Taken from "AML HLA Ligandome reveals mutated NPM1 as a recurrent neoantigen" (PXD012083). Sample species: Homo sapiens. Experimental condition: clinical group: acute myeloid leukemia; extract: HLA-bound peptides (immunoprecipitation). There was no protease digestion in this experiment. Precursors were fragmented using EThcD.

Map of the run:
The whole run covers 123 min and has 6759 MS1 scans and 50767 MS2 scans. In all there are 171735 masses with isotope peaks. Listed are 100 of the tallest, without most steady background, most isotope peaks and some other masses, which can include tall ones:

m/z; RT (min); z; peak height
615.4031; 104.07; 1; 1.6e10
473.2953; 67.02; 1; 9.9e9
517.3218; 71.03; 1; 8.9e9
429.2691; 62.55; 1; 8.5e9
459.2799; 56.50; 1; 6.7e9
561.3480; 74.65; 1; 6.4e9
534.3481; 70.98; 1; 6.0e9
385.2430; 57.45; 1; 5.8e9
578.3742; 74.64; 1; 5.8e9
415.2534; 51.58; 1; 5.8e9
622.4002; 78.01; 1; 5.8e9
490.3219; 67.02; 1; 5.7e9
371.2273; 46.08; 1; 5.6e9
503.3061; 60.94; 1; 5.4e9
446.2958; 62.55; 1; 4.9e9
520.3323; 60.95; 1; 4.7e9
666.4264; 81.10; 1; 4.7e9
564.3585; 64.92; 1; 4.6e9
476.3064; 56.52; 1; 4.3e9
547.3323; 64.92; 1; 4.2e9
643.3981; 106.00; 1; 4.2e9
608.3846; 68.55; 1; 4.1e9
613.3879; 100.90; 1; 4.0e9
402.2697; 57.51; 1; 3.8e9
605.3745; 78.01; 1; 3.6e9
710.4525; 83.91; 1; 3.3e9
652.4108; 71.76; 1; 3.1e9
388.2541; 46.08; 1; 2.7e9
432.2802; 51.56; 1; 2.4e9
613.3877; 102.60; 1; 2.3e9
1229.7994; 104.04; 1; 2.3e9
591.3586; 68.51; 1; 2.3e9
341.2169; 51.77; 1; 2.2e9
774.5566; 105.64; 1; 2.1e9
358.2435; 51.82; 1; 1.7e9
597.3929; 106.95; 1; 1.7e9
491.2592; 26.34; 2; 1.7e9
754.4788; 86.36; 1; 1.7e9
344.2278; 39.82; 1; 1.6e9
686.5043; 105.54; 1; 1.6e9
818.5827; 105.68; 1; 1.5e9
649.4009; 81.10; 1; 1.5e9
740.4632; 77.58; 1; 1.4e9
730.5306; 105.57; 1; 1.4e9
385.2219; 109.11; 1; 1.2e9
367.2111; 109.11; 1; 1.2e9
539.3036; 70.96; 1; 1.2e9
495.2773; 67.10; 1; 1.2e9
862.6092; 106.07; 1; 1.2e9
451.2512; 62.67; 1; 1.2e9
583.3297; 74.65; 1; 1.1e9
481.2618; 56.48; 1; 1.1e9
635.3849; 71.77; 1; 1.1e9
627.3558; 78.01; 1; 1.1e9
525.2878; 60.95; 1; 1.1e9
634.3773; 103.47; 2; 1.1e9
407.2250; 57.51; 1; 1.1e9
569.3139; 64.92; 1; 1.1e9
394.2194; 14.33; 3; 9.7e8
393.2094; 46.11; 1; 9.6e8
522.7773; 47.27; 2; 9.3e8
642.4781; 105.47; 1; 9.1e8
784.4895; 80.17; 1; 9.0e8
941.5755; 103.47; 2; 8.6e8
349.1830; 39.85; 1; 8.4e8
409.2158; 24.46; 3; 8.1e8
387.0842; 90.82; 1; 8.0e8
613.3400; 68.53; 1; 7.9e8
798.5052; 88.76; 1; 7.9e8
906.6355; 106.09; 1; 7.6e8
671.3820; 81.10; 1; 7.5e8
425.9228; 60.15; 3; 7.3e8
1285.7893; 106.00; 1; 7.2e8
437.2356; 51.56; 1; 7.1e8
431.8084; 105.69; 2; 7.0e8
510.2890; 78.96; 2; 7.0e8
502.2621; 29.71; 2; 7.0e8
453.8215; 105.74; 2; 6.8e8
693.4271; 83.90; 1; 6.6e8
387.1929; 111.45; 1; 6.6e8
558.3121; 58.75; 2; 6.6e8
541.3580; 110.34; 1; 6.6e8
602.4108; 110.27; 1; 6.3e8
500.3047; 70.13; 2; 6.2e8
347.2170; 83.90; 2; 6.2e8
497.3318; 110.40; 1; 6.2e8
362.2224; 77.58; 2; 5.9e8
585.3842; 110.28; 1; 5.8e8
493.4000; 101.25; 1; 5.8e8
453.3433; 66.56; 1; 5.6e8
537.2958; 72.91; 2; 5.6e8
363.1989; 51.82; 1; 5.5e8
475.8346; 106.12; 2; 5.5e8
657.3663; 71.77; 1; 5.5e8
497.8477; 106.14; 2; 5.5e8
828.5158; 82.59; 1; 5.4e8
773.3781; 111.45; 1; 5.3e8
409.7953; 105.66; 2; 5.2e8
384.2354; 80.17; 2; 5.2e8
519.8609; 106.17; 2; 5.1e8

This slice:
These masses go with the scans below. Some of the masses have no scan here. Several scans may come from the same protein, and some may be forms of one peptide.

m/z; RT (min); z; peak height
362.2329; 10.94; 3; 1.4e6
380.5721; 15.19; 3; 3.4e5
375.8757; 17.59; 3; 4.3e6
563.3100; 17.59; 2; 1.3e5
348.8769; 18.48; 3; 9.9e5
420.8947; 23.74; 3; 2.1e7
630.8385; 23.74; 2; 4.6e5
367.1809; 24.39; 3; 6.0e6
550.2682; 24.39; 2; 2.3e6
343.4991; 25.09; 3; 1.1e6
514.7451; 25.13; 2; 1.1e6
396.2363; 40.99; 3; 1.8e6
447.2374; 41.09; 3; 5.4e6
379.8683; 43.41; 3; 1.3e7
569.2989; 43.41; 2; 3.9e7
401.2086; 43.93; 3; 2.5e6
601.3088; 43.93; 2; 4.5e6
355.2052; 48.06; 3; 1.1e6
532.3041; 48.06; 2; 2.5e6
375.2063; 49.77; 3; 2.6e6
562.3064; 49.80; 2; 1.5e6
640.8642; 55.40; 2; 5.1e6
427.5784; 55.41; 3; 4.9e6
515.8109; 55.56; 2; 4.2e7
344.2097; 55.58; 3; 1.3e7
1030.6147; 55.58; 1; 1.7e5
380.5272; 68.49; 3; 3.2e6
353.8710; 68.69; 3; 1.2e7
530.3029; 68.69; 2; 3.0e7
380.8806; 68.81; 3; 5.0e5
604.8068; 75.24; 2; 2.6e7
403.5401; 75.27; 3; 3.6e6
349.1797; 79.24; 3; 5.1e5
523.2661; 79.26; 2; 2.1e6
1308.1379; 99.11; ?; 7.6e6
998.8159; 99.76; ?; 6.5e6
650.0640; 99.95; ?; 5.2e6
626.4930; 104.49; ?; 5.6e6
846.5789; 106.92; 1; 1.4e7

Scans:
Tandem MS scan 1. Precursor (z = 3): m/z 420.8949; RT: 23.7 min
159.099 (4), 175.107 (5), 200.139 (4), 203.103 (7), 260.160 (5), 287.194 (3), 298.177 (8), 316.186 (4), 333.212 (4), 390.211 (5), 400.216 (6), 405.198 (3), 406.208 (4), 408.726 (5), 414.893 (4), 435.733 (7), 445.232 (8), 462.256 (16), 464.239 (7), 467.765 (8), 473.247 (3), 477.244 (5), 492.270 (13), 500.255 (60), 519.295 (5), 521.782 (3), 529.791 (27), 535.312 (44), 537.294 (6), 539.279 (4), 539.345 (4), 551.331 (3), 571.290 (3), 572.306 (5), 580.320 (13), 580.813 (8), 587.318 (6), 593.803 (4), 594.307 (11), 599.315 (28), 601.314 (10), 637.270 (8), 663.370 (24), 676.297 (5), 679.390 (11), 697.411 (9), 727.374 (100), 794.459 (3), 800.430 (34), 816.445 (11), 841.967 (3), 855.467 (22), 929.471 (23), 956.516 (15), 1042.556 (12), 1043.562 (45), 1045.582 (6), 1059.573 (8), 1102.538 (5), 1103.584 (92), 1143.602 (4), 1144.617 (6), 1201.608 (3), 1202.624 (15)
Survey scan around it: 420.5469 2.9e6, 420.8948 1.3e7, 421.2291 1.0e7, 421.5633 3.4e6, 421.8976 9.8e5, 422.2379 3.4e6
Hits:
  TTLEHQKTFR, very strong
Explained peaks:
ion	m/z
z1	159.099
a2	175.107
b2	203.103
b3-18	298.177
b3	316.186
c3	333.212
y6-17^2	400.216
y3-17	406.208
y6^2	408.726
prec-18^3	414.893
b4	445.232
c4	462.256
y7-18^2	464.239
y7^2	473.247
z8^2	521.782
y8^2	529.791
z4	535.312
y4	551.331
z9^2	572.306
y9^2	580.320
c5	599.315
z5	663.370
y5	679.390
c6	727.374
z6	800.430
y6	816.445
c7	855.467
z7	929.471
c8	956.516
z8	1042.556
z8+1	1043.562
c9	1103.584
z9	1143.602
z9+1	1144.617

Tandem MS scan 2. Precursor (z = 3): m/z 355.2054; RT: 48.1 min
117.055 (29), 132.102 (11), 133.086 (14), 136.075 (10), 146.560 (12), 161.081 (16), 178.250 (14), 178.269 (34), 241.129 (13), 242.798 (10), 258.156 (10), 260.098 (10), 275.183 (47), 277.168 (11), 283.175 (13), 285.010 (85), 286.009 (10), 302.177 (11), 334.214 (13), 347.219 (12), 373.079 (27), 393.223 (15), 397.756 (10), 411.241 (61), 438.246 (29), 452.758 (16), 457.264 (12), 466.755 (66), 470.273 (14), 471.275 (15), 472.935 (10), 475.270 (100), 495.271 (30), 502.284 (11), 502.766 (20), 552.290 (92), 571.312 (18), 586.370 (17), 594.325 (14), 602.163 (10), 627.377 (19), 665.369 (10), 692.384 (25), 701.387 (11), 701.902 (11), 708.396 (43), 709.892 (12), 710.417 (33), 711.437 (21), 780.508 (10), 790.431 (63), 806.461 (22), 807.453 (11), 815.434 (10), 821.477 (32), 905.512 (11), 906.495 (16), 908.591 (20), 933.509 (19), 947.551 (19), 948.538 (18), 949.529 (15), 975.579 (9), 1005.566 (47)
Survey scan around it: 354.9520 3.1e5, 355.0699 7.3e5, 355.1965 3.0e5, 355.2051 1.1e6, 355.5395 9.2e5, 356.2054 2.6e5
Hits:
  TRYGGRLQI, very strong
Explained peaks:
ion	m/z
y1	132.102
Y immonium	136.075
b2-17	241.129
b2	258.156
c2	275.183
a3	393.223
c7^2	411.241
c3	438.246
b8^2	466.755
c8^2	475.270
c4	495.271
c5	552.290
y5	586.370
z6	627.377
c6	708.396
z7	790.431
y7	806.461
c7	821.477
c8	949.529

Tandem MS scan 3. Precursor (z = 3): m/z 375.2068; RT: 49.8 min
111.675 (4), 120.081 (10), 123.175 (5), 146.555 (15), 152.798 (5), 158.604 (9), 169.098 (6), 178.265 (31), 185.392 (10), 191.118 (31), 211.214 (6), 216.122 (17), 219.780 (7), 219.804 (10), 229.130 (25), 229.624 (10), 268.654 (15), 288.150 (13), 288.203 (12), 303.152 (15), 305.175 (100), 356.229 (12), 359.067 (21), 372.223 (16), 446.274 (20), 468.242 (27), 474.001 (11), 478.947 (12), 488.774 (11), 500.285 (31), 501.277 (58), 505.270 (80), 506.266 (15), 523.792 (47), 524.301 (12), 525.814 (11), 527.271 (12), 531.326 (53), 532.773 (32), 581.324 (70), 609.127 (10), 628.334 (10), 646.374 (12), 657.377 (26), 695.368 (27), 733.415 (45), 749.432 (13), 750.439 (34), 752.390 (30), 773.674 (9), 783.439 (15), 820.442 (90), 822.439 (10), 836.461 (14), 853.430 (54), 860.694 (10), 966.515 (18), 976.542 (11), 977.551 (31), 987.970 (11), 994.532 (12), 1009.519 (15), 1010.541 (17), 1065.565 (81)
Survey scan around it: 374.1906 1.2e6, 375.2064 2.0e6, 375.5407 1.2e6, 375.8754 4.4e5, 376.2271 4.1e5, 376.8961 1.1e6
Hits:
  MRYINGTRL, very strong
Explained peaks:
ion	m/z
b2	288.150
y2	288.203
c2	305.175
y3-17	372.223
y4	446.274
c3	468.242
z8^2	488.774
c8^2	505.270
c4	581.324
z6	657.377
c5	695.368
c6	752.390
z7	820.442
y7	836.461
c7	853.430
z8	976.542
z8+1	977.551
c8	1009.519

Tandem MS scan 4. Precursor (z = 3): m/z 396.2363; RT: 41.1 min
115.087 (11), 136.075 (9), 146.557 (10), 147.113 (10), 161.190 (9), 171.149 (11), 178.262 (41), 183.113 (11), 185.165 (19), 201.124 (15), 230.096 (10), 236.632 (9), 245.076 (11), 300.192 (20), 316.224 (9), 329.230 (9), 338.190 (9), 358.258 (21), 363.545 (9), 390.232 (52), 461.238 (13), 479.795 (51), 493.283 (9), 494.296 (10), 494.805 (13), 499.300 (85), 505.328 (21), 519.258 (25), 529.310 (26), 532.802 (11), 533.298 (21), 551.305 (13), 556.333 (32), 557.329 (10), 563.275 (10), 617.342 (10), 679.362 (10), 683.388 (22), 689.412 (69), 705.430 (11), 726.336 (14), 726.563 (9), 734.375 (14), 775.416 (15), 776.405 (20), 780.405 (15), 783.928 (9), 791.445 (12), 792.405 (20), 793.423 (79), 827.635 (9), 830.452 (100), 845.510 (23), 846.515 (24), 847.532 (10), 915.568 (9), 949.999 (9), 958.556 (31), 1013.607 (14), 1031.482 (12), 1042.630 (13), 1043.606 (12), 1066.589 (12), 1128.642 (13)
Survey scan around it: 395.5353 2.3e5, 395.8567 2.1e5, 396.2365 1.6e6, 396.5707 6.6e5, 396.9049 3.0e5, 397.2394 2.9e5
Hits:
  EVPRSPFKVK, very strong
Explained peaks:
ion	m/z
y1	147.113
a2	201.124
z3	358.258
prec-18^3	390.232
y8^2	479.795
c4	499.300
z4	505.328
c9^2	529.310
c6	683.388
z6	689.412
y6	705.430
c7	830.452
z7	845.510
z7+1	846.515
c8	958.556

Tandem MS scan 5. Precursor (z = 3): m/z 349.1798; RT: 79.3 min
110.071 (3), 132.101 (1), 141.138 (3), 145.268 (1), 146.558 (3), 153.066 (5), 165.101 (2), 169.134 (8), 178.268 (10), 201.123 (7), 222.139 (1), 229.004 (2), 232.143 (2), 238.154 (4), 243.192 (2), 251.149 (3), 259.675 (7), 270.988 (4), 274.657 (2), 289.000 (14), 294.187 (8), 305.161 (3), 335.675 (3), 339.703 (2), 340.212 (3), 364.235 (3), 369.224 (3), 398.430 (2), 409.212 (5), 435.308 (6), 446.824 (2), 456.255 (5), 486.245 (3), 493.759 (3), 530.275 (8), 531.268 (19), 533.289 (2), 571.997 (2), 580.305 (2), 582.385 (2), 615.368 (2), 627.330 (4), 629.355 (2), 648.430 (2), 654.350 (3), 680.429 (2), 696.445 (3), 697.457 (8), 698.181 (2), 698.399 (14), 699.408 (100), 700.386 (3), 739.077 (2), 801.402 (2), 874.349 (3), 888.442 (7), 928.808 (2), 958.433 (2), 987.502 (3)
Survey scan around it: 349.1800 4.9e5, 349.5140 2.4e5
Hits:
  DLFHAVMGR, strong
Explained peaks:
ion	m/z
H immonium	110.071
a2	201.123
y2	232.143
y6^2	335.675
y7^2	409.212
c4	530.275
y5	533.289
c6	700.386
z7	801.402
c8	888.442

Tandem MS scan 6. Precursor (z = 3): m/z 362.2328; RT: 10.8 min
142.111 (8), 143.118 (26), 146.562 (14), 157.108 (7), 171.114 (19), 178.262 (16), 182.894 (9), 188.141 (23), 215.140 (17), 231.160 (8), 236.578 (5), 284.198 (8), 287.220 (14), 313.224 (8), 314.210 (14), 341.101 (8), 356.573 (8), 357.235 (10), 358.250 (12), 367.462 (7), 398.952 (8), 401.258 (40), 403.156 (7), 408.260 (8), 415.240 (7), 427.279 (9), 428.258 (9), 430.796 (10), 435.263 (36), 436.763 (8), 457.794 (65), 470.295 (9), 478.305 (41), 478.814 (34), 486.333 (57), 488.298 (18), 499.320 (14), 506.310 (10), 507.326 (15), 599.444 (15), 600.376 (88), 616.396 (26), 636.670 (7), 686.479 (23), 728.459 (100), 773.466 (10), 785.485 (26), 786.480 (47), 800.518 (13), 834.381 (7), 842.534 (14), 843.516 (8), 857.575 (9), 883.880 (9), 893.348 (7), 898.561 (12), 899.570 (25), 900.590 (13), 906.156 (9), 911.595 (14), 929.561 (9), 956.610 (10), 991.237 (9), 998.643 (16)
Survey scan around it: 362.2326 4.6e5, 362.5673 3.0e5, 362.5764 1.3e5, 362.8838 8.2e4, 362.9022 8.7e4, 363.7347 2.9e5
Hits:
  AVIGKGGKNIK, very strong
Explained peaks:
ion	m/z
a2	143.118
b2	171.114
c2	188.141
b3	284.198
c4-1	357.235
c4	358.250
y8^2	401.258
y9^2	457.794
c10^2	478.305
c5	486.333
z10^2	499.320
y10^2	507.326
c7	600.376
z7	728.459
z8	785.485
c9	842.534
z9	898.561
z9+1	899.570
z10+1	998.643

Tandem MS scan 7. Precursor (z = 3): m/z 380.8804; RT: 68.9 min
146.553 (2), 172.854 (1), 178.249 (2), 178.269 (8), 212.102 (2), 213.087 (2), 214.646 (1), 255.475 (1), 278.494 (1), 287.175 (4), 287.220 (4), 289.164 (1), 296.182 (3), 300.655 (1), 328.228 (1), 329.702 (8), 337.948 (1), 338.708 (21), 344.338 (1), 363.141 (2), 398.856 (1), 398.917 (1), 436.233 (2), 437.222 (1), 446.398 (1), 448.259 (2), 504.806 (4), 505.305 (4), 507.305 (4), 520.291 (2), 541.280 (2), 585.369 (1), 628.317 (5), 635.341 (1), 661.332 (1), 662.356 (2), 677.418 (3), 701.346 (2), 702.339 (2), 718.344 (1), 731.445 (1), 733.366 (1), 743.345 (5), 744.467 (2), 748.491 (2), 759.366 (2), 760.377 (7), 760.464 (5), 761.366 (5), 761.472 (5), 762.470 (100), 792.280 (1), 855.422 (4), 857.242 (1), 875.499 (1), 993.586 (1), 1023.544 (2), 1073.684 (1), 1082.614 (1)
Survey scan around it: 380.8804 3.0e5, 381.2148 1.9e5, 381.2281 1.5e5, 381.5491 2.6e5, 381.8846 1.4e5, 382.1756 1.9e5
Hits:
  LRYGKIM[Oxidation]IM, moderate
Explained peaks:
ion	m/z
c2	287.220
c7^2	448.259
c8^2	504.806
c8^2 iso1	505.305
c4	507.305
z5	635.341
b6	731.445
c6	748.491
z7	855.422

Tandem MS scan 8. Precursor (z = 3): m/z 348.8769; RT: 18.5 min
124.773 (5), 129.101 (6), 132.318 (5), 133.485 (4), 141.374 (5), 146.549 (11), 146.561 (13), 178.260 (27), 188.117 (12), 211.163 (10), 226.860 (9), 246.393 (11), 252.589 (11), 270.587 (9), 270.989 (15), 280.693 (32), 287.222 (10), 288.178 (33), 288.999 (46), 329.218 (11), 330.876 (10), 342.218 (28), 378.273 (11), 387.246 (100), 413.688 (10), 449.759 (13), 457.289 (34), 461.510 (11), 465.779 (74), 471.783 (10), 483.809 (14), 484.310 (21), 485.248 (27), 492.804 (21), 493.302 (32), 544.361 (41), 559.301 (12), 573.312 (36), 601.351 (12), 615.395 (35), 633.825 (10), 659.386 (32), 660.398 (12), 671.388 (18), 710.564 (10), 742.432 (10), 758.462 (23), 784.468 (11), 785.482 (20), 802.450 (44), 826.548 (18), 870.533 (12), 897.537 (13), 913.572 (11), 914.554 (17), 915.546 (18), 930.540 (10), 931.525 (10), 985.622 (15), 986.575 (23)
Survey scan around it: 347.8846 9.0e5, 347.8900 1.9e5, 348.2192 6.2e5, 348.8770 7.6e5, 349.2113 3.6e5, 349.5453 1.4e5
Hits:
  NRVDAKTKL, very strong
Explained peaks:
ion	m/z
y5^2	280.693
c2	288.178
c3	387.246
c8^2	465.779
b4	485.248
z5	544.361
c5	573.312
z6	659.386
z6+1	660.398
z7	758.462
c7	802.450
z8	914.554
c8	930.540

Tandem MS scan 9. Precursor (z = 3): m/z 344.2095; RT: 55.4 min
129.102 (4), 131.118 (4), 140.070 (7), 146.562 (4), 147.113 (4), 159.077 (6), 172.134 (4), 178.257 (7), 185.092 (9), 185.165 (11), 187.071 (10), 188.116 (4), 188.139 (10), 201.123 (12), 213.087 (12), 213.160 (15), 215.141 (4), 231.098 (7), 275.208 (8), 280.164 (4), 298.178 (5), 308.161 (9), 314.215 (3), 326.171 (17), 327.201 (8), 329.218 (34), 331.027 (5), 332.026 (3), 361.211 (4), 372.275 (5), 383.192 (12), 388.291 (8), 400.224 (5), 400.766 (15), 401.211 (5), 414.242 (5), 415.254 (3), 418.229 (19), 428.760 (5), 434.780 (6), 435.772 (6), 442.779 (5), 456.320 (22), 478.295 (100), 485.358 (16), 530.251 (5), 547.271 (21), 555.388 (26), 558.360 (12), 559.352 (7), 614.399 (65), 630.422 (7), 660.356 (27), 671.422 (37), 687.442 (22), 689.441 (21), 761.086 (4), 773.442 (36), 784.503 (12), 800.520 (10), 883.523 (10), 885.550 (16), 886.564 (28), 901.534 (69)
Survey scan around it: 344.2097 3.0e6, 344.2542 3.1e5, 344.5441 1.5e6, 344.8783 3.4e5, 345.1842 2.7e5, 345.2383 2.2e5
Hits:
  ETIGEILKK, very strong
Explained peaks:
ion	m/z
y1-18	129.102
y1	147.113
internal-GE-28	159.077
internal-GE	187.071
b2-18	213.087
internal-TI	215.141
b2	231.098
y2	275.208
b3-18	326.171
c3	361.211
z3	372.275
b4-18	383.192
y3	388.291
y7^2	400.766
c4	418.229
y8-17^2	442.779
z4	485.358
b5	530.251
c5	547.271
z5	614.399
y5	630.422
c6	660.356
z6	671.422
y6	687.442
c7	773.442
z7	784.503
y7	800.520
z8	885.550
z8+1	886.564
c8	901.534

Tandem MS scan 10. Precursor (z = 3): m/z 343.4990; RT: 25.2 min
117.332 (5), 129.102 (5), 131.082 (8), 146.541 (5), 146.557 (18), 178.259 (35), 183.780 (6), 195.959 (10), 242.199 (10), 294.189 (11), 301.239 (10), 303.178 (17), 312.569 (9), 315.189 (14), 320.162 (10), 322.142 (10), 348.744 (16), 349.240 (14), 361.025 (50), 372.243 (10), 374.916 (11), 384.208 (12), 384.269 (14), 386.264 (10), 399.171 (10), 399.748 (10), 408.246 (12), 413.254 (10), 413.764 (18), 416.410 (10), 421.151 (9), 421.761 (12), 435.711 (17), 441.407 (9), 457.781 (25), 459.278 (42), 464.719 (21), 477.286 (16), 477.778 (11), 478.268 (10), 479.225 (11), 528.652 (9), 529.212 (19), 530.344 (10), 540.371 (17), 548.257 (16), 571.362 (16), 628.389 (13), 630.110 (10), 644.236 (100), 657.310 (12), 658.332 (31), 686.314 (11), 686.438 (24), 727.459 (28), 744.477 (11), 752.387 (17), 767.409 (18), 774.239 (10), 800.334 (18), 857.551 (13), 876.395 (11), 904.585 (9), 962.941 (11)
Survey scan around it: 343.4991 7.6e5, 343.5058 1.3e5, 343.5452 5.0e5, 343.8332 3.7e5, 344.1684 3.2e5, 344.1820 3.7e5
Hits:
  ASCSYDRKV, very strong
Explained peaks:
ion	m/z
a2	131.082
y6^2	384.208
z3	386.264
y7^2	435.711
c8^2	464.719
y8^2	479.225
c5	529.212
c6	644.236
y6	767.409
c7	800.334

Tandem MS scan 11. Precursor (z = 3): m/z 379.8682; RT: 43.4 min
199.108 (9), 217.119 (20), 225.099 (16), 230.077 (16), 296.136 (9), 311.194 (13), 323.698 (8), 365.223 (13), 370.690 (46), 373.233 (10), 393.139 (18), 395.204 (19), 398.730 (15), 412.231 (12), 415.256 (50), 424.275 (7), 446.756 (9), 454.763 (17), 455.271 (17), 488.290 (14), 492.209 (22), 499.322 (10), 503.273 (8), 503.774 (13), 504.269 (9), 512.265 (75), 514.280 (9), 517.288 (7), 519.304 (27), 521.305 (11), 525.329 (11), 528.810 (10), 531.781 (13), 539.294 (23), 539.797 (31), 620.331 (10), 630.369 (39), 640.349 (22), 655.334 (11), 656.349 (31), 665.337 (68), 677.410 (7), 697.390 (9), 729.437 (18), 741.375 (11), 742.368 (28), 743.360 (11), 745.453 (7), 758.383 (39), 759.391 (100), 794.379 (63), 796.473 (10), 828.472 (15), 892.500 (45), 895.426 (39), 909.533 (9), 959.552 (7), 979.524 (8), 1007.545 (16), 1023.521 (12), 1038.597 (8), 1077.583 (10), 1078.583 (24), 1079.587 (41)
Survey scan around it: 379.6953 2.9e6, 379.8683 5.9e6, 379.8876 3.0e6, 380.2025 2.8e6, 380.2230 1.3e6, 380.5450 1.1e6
Hits:
  DNYVRETKL, very strong
Explained peaks:
ion	m/z
b2	230.077
y5^2	323.698
z6^2	365.223
y6^2	373.233
b3	393.139
z7^2	446.756
y7^2	454.763
b4	492.209
y8-17^2	503.273
z8^2	503.774
c8^2	512.265
z5	630.369
c5	665.337
z6	729.437
y6	745.453
c6	794.379
z7	892.500
c7	895.426
z8+1	1007.545
c8	1023.521

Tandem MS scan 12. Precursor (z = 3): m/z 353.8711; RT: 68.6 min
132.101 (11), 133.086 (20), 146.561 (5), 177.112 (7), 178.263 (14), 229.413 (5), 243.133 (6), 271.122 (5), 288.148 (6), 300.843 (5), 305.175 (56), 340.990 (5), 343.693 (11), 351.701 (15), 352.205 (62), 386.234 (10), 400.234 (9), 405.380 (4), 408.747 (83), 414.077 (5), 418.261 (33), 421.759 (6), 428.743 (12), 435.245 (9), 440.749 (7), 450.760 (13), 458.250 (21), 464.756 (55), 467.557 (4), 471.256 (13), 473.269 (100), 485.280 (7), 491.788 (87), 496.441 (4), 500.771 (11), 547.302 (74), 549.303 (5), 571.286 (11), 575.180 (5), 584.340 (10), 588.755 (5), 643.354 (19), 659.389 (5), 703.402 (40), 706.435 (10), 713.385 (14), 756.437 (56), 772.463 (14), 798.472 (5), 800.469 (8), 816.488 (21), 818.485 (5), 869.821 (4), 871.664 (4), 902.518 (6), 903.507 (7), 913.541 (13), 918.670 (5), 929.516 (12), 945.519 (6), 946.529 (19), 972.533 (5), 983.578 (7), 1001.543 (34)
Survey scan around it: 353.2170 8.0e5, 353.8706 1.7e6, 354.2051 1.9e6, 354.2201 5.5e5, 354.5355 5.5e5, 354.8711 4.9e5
Hits:
  MRLERLEL, very strong
Explained peaks:
ion	m/z
y1	132.101
y2-18	243.133
b2-17	271.122
b2	288.148
c2	305.175
b5^2	343.693
c5^2	352.205
b6^2	400.234
c6^2	408.747
c3	418.261
b7^2	464.756
c7^2	473.269
c4	547.302
z5	643.354
c5	703.402
z6	756.437
y6	772.463
c6	816.488
z7+1	913.541

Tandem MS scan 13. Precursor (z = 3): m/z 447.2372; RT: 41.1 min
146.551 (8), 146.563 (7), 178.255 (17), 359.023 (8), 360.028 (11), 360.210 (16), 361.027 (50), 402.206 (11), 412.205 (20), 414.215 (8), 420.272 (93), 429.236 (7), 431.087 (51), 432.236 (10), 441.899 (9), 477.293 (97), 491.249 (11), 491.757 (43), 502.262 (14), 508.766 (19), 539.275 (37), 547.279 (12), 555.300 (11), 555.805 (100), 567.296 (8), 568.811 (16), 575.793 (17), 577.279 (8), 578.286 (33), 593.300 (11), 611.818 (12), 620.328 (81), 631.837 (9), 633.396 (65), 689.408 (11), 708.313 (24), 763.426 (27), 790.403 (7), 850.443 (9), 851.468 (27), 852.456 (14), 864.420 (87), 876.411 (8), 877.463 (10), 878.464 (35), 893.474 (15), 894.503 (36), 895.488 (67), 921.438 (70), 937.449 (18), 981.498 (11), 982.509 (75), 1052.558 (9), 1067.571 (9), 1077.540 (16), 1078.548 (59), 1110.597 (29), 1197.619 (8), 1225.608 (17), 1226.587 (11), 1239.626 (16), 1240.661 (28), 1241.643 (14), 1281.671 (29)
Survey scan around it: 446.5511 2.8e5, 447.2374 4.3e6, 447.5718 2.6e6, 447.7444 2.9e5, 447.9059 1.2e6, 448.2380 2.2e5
Hits:
  VFRGRMSMKEV, very strong
Explained peaks:
ion	m/z
z3+1	360.210
y10^3	414.215
c3	420.272
c4	477.293
c8^2	491.757
z9^2	539.275
y9^2	547.279
c9^2	555.805
z5	577.279
z5+1	578.286
y5	593.300
b10^2	611.818
c10^2	620.328
c5	633.396
z6	708.313
c6-1	763.426
c7	851.468
z7	864.420
z8	921.438
y8	937.449
c8-1	981.498
c8	982.509
z9	1077.540
z9+1	1078.548
c9	1110.597

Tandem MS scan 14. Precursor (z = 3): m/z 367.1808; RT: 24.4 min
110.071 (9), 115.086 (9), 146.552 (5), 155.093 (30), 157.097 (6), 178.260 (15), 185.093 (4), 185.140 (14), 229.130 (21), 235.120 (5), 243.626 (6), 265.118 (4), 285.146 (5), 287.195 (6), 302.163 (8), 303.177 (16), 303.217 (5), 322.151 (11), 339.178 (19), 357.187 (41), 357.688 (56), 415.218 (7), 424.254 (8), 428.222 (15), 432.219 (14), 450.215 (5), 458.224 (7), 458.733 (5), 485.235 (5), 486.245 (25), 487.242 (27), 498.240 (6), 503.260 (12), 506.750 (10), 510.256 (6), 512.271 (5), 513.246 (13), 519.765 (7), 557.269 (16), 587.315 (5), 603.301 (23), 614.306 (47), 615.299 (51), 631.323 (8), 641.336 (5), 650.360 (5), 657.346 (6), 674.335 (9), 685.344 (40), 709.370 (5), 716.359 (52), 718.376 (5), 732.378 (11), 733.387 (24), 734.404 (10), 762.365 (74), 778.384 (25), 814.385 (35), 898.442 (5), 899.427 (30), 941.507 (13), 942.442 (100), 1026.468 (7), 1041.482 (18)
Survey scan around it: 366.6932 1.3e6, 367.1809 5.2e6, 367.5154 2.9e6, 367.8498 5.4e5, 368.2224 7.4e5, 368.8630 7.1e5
Hits:
  SPHFQAEQR, very strong
Explained peaks:
ion	m/z
H immonium	110.071
a2	157.097
b2	185.093
internal-PH	235.120
c4^2	243.626
y2	303.177
b3	322.151
c3	339.178
y3	432.219
z7^2	450.215
y7^2	458.224
c4-1	485.235
c4	486.245
z4	487.242
y8-17^2	498.240
y4	503.260
y8^2	506.750
c5	614.306
z5	615.299
y5	631.323
c6	685.344
z6	762.365
y6	778.384
c7	814.385
z7	899.427
c8	942.442

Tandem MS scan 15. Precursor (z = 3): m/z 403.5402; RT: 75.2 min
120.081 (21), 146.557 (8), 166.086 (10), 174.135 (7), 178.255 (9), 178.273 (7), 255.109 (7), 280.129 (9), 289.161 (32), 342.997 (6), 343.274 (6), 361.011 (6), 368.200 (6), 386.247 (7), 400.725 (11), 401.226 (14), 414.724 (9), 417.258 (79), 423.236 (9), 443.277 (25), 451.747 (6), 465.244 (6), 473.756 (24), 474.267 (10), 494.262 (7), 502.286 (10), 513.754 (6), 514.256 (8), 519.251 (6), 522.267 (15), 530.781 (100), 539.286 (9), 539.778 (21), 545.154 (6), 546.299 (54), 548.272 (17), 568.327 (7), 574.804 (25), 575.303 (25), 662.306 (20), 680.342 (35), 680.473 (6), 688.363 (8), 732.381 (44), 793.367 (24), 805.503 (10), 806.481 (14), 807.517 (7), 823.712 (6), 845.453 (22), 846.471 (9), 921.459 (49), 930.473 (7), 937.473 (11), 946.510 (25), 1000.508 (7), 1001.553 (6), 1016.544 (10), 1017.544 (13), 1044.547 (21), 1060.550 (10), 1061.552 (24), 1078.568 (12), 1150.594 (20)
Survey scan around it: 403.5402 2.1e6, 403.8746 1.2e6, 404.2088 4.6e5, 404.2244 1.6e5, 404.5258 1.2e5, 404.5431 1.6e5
Hits:
  DRKEWLTNF, very strong
Explained peaks:
ion	m/z
F immonium	120.081
y1	166.086
b2-17	255.109
y2	280.129
c2	289.161
b6^2	414.724
c3	417.258
c6^2	423.236
b7^2	465.244
c7^2	473.756
y4	494.262
b8-17^2	513.754
b8-17^2 iso1	514.256
b8^2	522.267
c8^2	530.781
z8^2	539.286
c4	546.299
y5	680.342
c5	732.381
z6	793.367
c6	845.453
z7	921.459
y7	937.473
c7	946.510
c8	1060.550
z8+1	1078.568

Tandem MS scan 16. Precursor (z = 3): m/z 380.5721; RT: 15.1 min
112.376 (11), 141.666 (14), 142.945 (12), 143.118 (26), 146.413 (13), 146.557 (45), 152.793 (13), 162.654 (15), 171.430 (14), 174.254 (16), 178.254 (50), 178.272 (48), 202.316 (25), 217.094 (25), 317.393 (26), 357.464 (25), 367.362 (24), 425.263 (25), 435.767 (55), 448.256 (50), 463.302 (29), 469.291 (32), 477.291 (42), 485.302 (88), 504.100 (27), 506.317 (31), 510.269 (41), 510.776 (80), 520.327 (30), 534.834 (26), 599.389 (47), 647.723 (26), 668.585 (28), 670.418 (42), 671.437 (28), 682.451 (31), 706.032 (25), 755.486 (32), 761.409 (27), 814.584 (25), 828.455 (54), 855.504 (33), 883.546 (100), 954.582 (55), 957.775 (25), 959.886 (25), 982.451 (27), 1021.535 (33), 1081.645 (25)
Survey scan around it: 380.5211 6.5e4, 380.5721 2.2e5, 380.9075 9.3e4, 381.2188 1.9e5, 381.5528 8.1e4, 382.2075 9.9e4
Hits:
  AVVPSKRQRV, very strong
Explained peaks:
ion	m/z
a2	143.118
y7^2	435.767
internal-PSKR	469.291
z8^2	477.291
y8^2	485.302
c9^2	520.327
y9^2	534.834
c6	599.389
z5	670.418
c7	755.486
c8	883.546
z8+1	954.582

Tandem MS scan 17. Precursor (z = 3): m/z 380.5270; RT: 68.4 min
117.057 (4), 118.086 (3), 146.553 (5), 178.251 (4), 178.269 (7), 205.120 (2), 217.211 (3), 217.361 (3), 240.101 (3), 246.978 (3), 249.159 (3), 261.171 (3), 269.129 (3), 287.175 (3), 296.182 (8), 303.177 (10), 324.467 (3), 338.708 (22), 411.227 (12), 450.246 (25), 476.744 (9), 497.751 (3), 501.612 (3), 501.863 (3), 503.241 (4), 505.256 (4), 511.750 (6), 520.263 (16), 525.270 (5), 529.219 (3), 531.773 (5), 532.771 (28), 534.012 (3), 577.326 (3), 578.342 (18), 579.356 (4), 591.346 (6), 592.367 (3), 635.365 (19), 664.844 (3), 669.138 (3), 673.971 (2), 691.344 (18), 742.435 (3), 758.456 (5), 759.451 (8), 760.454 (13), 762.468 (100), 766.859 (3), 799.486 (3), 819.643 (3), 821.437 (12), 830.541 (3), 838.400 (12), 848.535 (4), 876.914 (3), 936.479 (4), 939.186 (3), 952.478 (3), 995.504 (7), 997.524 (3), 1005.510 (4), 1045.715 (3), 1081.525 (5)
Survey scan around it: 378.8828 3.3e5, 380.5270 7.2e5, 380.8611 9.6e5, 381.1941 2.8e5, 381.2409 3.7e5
Hits:
  ERFKGWMSV, very strong
Explained peaks:
ion	m/z
y1	118.086
y2	205.120
b2-17	269.129
c2	303.177
c6^2	411.227
c3	450.246
c7^2	476.744
z8^2	497.751
b8-17^2	503.241
b8^2	511.750
c8^2	520.263
c4	578.342
c5	635.365
z6	691.344
c6	821.437
z7	838.400
c7	952.478

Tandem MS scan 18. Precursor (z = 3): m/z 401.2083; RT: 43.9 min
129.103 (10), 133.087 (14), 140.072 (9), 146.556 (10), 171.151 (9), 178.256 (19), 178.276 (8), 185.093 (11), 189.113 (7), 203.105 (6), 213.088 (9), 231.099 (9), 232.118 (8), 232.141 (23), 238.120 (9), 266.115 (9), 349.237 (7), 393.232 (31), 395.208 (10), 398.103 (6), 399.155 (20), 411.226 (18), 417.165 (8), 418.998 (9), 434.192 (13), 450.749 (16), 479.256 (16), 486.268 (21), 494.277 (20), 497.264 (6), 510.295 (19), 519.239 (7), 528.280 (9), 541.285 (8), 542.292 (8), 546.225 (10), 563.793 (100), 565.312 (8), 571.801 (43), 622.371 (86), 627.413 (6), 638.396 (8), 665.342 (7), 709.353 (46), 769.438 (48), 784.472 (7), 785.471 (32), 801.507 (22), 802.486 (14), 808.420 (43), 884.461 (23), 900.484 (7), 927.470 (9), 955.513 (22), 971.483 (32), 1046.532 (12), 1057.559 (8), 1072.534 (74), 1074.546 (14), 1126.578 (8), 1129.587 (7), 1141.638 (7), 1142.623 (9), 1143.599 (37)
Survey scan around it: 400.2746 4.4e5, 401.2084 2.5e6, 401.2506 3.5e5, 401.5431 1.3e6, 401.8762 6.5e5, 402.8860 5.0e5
Hits:
  ETADFKVYTK, very strong
Explained peaks:
ion	m/z
y1-18	129.103
a2	203.105
b2-18	213.088
b2	231.099
z2	232.141
y6^2	393.232
z3	395.208
b4-18	399.155
y3	411.226
b4	417.165
c4	434.192
y7^2	450.749
y8^2	486.268
z4	494.277
y4	510.295
y9-17^2	528.280
b5-18	546.225
z5	622.371
y5	638.396
c6	709.353
z6	769.438
y6	785.471
c7	808.420
z7	884.461
y7	900.484
z8	955.513
c8	971.483
z9+1	1057.559
c9	1072.534

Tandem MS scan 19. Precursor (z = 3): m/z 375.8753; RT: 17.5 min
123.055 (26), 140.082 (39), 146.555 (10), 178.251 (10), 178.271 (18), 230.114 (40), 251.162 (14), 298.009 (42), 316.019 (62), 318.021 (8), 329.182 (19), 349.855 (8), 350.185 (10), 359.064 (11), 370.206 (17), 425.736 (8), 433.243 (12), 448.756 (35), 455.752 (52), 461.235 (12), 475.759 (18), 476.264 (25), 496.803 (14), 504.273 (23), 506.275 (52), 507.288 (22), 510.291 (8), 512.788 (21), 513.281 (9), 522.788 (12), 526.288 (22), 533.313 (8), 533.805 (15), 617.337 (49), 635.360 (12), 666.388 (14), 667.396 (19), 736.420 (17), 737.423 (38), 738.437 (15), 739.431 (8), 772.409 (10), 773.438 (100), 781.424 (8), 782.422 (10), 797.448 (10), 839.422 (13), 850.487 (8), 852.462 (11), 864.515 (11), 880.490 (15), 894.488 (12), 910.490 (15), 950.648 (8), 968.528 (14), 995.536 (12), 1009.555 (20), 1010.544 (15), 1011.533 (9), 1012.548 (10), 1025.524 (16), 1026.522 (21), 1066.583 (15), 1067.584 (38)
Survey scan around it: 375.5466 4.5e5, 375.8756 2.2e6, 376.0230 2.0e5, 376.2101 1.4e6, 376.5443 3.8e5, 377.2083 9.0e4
Hits:
  TQVDRRHTL, very strong
Explained peaks:
ion	m/z
b2	230.114
b3	329.182
y3	370.206
y7^2	448.756
c7^2	455.752
c4	461.235
y8-17^2	504.273
c8^2	506.275
z4	510.291
y8^2	512.788
c5	617.337
z5	666.388
z5+1	667.396
c6	773.438
z6	781.424
z6+1	782.422
y6	797.448
z7	880.490
c7	910.490
z8+1	1009.555
c8	1011.533

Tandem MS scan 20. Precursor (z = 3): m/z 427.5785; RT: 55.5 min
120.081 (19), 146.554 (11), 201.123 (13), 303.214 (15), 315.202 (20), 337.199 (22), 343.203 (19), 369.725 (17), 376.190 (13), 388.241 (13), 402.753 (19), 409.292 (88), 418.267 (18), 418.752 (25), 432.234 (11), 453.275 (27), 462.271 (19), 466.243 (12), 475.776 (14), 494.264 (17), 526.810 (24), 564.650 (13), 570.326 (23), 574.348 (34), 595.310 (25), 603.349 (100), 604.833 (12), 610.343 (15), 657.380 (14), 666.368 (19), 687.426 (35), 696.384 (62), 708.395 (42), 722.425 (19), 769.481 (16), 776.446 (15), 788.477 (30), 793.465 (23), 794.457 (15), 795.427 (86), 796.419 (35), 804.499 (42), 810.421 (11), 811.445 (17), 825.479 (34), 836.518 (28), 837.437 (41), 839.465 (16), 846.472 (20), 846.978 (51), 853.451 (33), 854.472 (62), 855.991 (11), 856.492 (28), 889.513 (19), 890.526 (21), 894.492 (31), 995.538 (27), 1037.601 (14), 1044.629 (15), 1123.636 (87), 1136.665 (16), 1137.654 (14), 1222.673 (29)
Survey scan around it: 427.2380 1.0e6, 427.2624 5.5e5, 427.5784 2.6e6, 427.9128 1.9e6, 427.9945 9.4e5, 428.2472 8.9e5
Hits:
  EVFTTLSVTKR, very strong
Explained peaks:
ion	m/z
F immonium	120.081
a2	201.123
y2	303.214
b3	376.190
z3	388.241
y7^2	402.753
y8^2	453.275
c4	494.264
y9^2	526.810
z5	574.348
c5	595.310
z6	687.426
c6	708.395
z7	788.477
c7	795.427
y7	804.499
z8	889.513
z8+1	890.526
c8	894.492
c9	995.538
z9+1	1037.601
c10	1123.636
z10+1	1136.665

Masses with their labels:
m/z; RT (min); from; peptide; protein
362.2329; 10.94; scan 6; AVIGKGGKNIK; HNRNPK
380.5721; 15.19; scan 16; AVVPSKRQRV; HNRNPC
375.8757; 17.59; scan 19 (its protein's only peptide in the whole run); TQVDRRHTL; SCRN2 (rests on one peptide)
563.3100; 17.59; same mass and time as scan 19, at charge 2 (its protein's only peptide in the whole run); TQVDRRHTL; SCRN2 (rests on one peptide)
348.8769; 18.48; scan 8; NRVDAKTKL; SRP68
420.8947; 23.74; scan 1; TTLEHQKTFR; EIF3I
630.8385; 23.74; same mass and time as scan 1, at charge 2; TTLEHQKTFR; EIF3I
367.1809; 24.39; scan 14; SPHFQAEQR; SUN2
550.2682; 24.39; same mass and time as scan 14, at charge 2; SPHFQAEQR; SUN2
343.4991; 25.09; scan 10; ASCSYDRKV; SEC13
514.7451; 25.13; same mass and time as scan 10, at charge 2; ASCSYDRKV; SEC13
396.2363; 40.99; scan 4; EVPRSPFKVK; FLNA
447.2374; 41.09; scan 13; VFRGRMSMKEV; TUBB (or a close relative)
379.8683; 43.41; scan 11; DNYVRETKL; DCAF13
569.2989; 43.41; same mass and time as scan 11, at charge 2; DNYVRETKL; DCAF13
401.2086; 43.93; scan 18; ETADFKVYTK; FLNA
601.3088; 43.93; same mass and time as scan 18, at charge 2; ETADFKVYTK; FLNA
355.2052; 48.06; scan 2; TRYGGRLQI; POLRMT
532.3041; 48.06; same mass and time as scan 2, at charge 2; TRYGGRLQI; POLRMT
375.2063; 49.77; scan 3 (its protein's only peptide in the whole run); MRYINGTRL; NCBP2 (rests on one peptide)
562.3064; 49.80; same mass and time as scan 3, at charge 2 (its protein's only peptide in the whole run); MRYINGTRL; NCBP2 (rests on one peptide)
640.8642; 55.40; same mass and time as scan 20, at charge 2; EVFTTLSVTKR; TXNRD1
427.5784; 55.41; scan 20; EVFTTLSVTKR; TXNRD1
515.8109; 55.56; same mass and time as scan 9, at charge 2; ETIGEILKK; HNRNPK
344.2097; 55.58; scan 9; ETIGEILKK; HNRNPK
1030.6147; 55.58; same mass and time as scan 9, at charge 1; ETIGEILKK; HNRNPK
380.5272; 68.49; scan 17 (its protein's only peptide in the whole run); ERFKGWMSV; STARD8 (rests on one peptide)
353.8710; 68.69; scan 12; MRLERLEL; SUN2
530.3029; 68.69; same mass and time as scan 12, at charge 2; MRLERLEL; SUN2
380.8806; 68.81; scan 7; LRYGKIM[Oxidation]IM (uncertain); TOP2A (or a close relative), if the peptide is right
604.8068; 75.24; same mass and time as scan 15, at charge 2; DRKEWLTNF; TOP2A (or a close relative)
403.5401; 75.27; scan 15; DRKEWLTNF; TOP2A (or a close relative)
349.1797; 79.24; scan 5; DLFHAVMGR; VPS52
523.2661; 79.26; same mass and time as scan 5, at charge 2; DLFHAVMGR; VPS52
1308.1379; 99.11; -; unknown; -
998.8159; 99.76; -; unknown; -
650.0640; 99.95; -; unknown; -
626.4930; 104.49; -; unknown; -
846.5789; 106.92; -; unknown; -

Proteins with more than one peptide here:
- Scans 4 and 18: 2 peptides of Filamin-A (FLNA, P21333). These scans cover residues 499-508 and 1529-1538 of its 2647 residues.
- Scans 6 and 9: 2 peptides of Heterogeneous nuclear ribonucleoprotein K (HNRNPK, P61978). These scans cover residues 56-66 and 95-103 of its 463 residues.
- Scans 12 and 14: 2 peptides of SUN domain-containing protein 2 (SUN2, Q9UH99). These scans cover residues 267-275 and 303-310 of its 717 residues.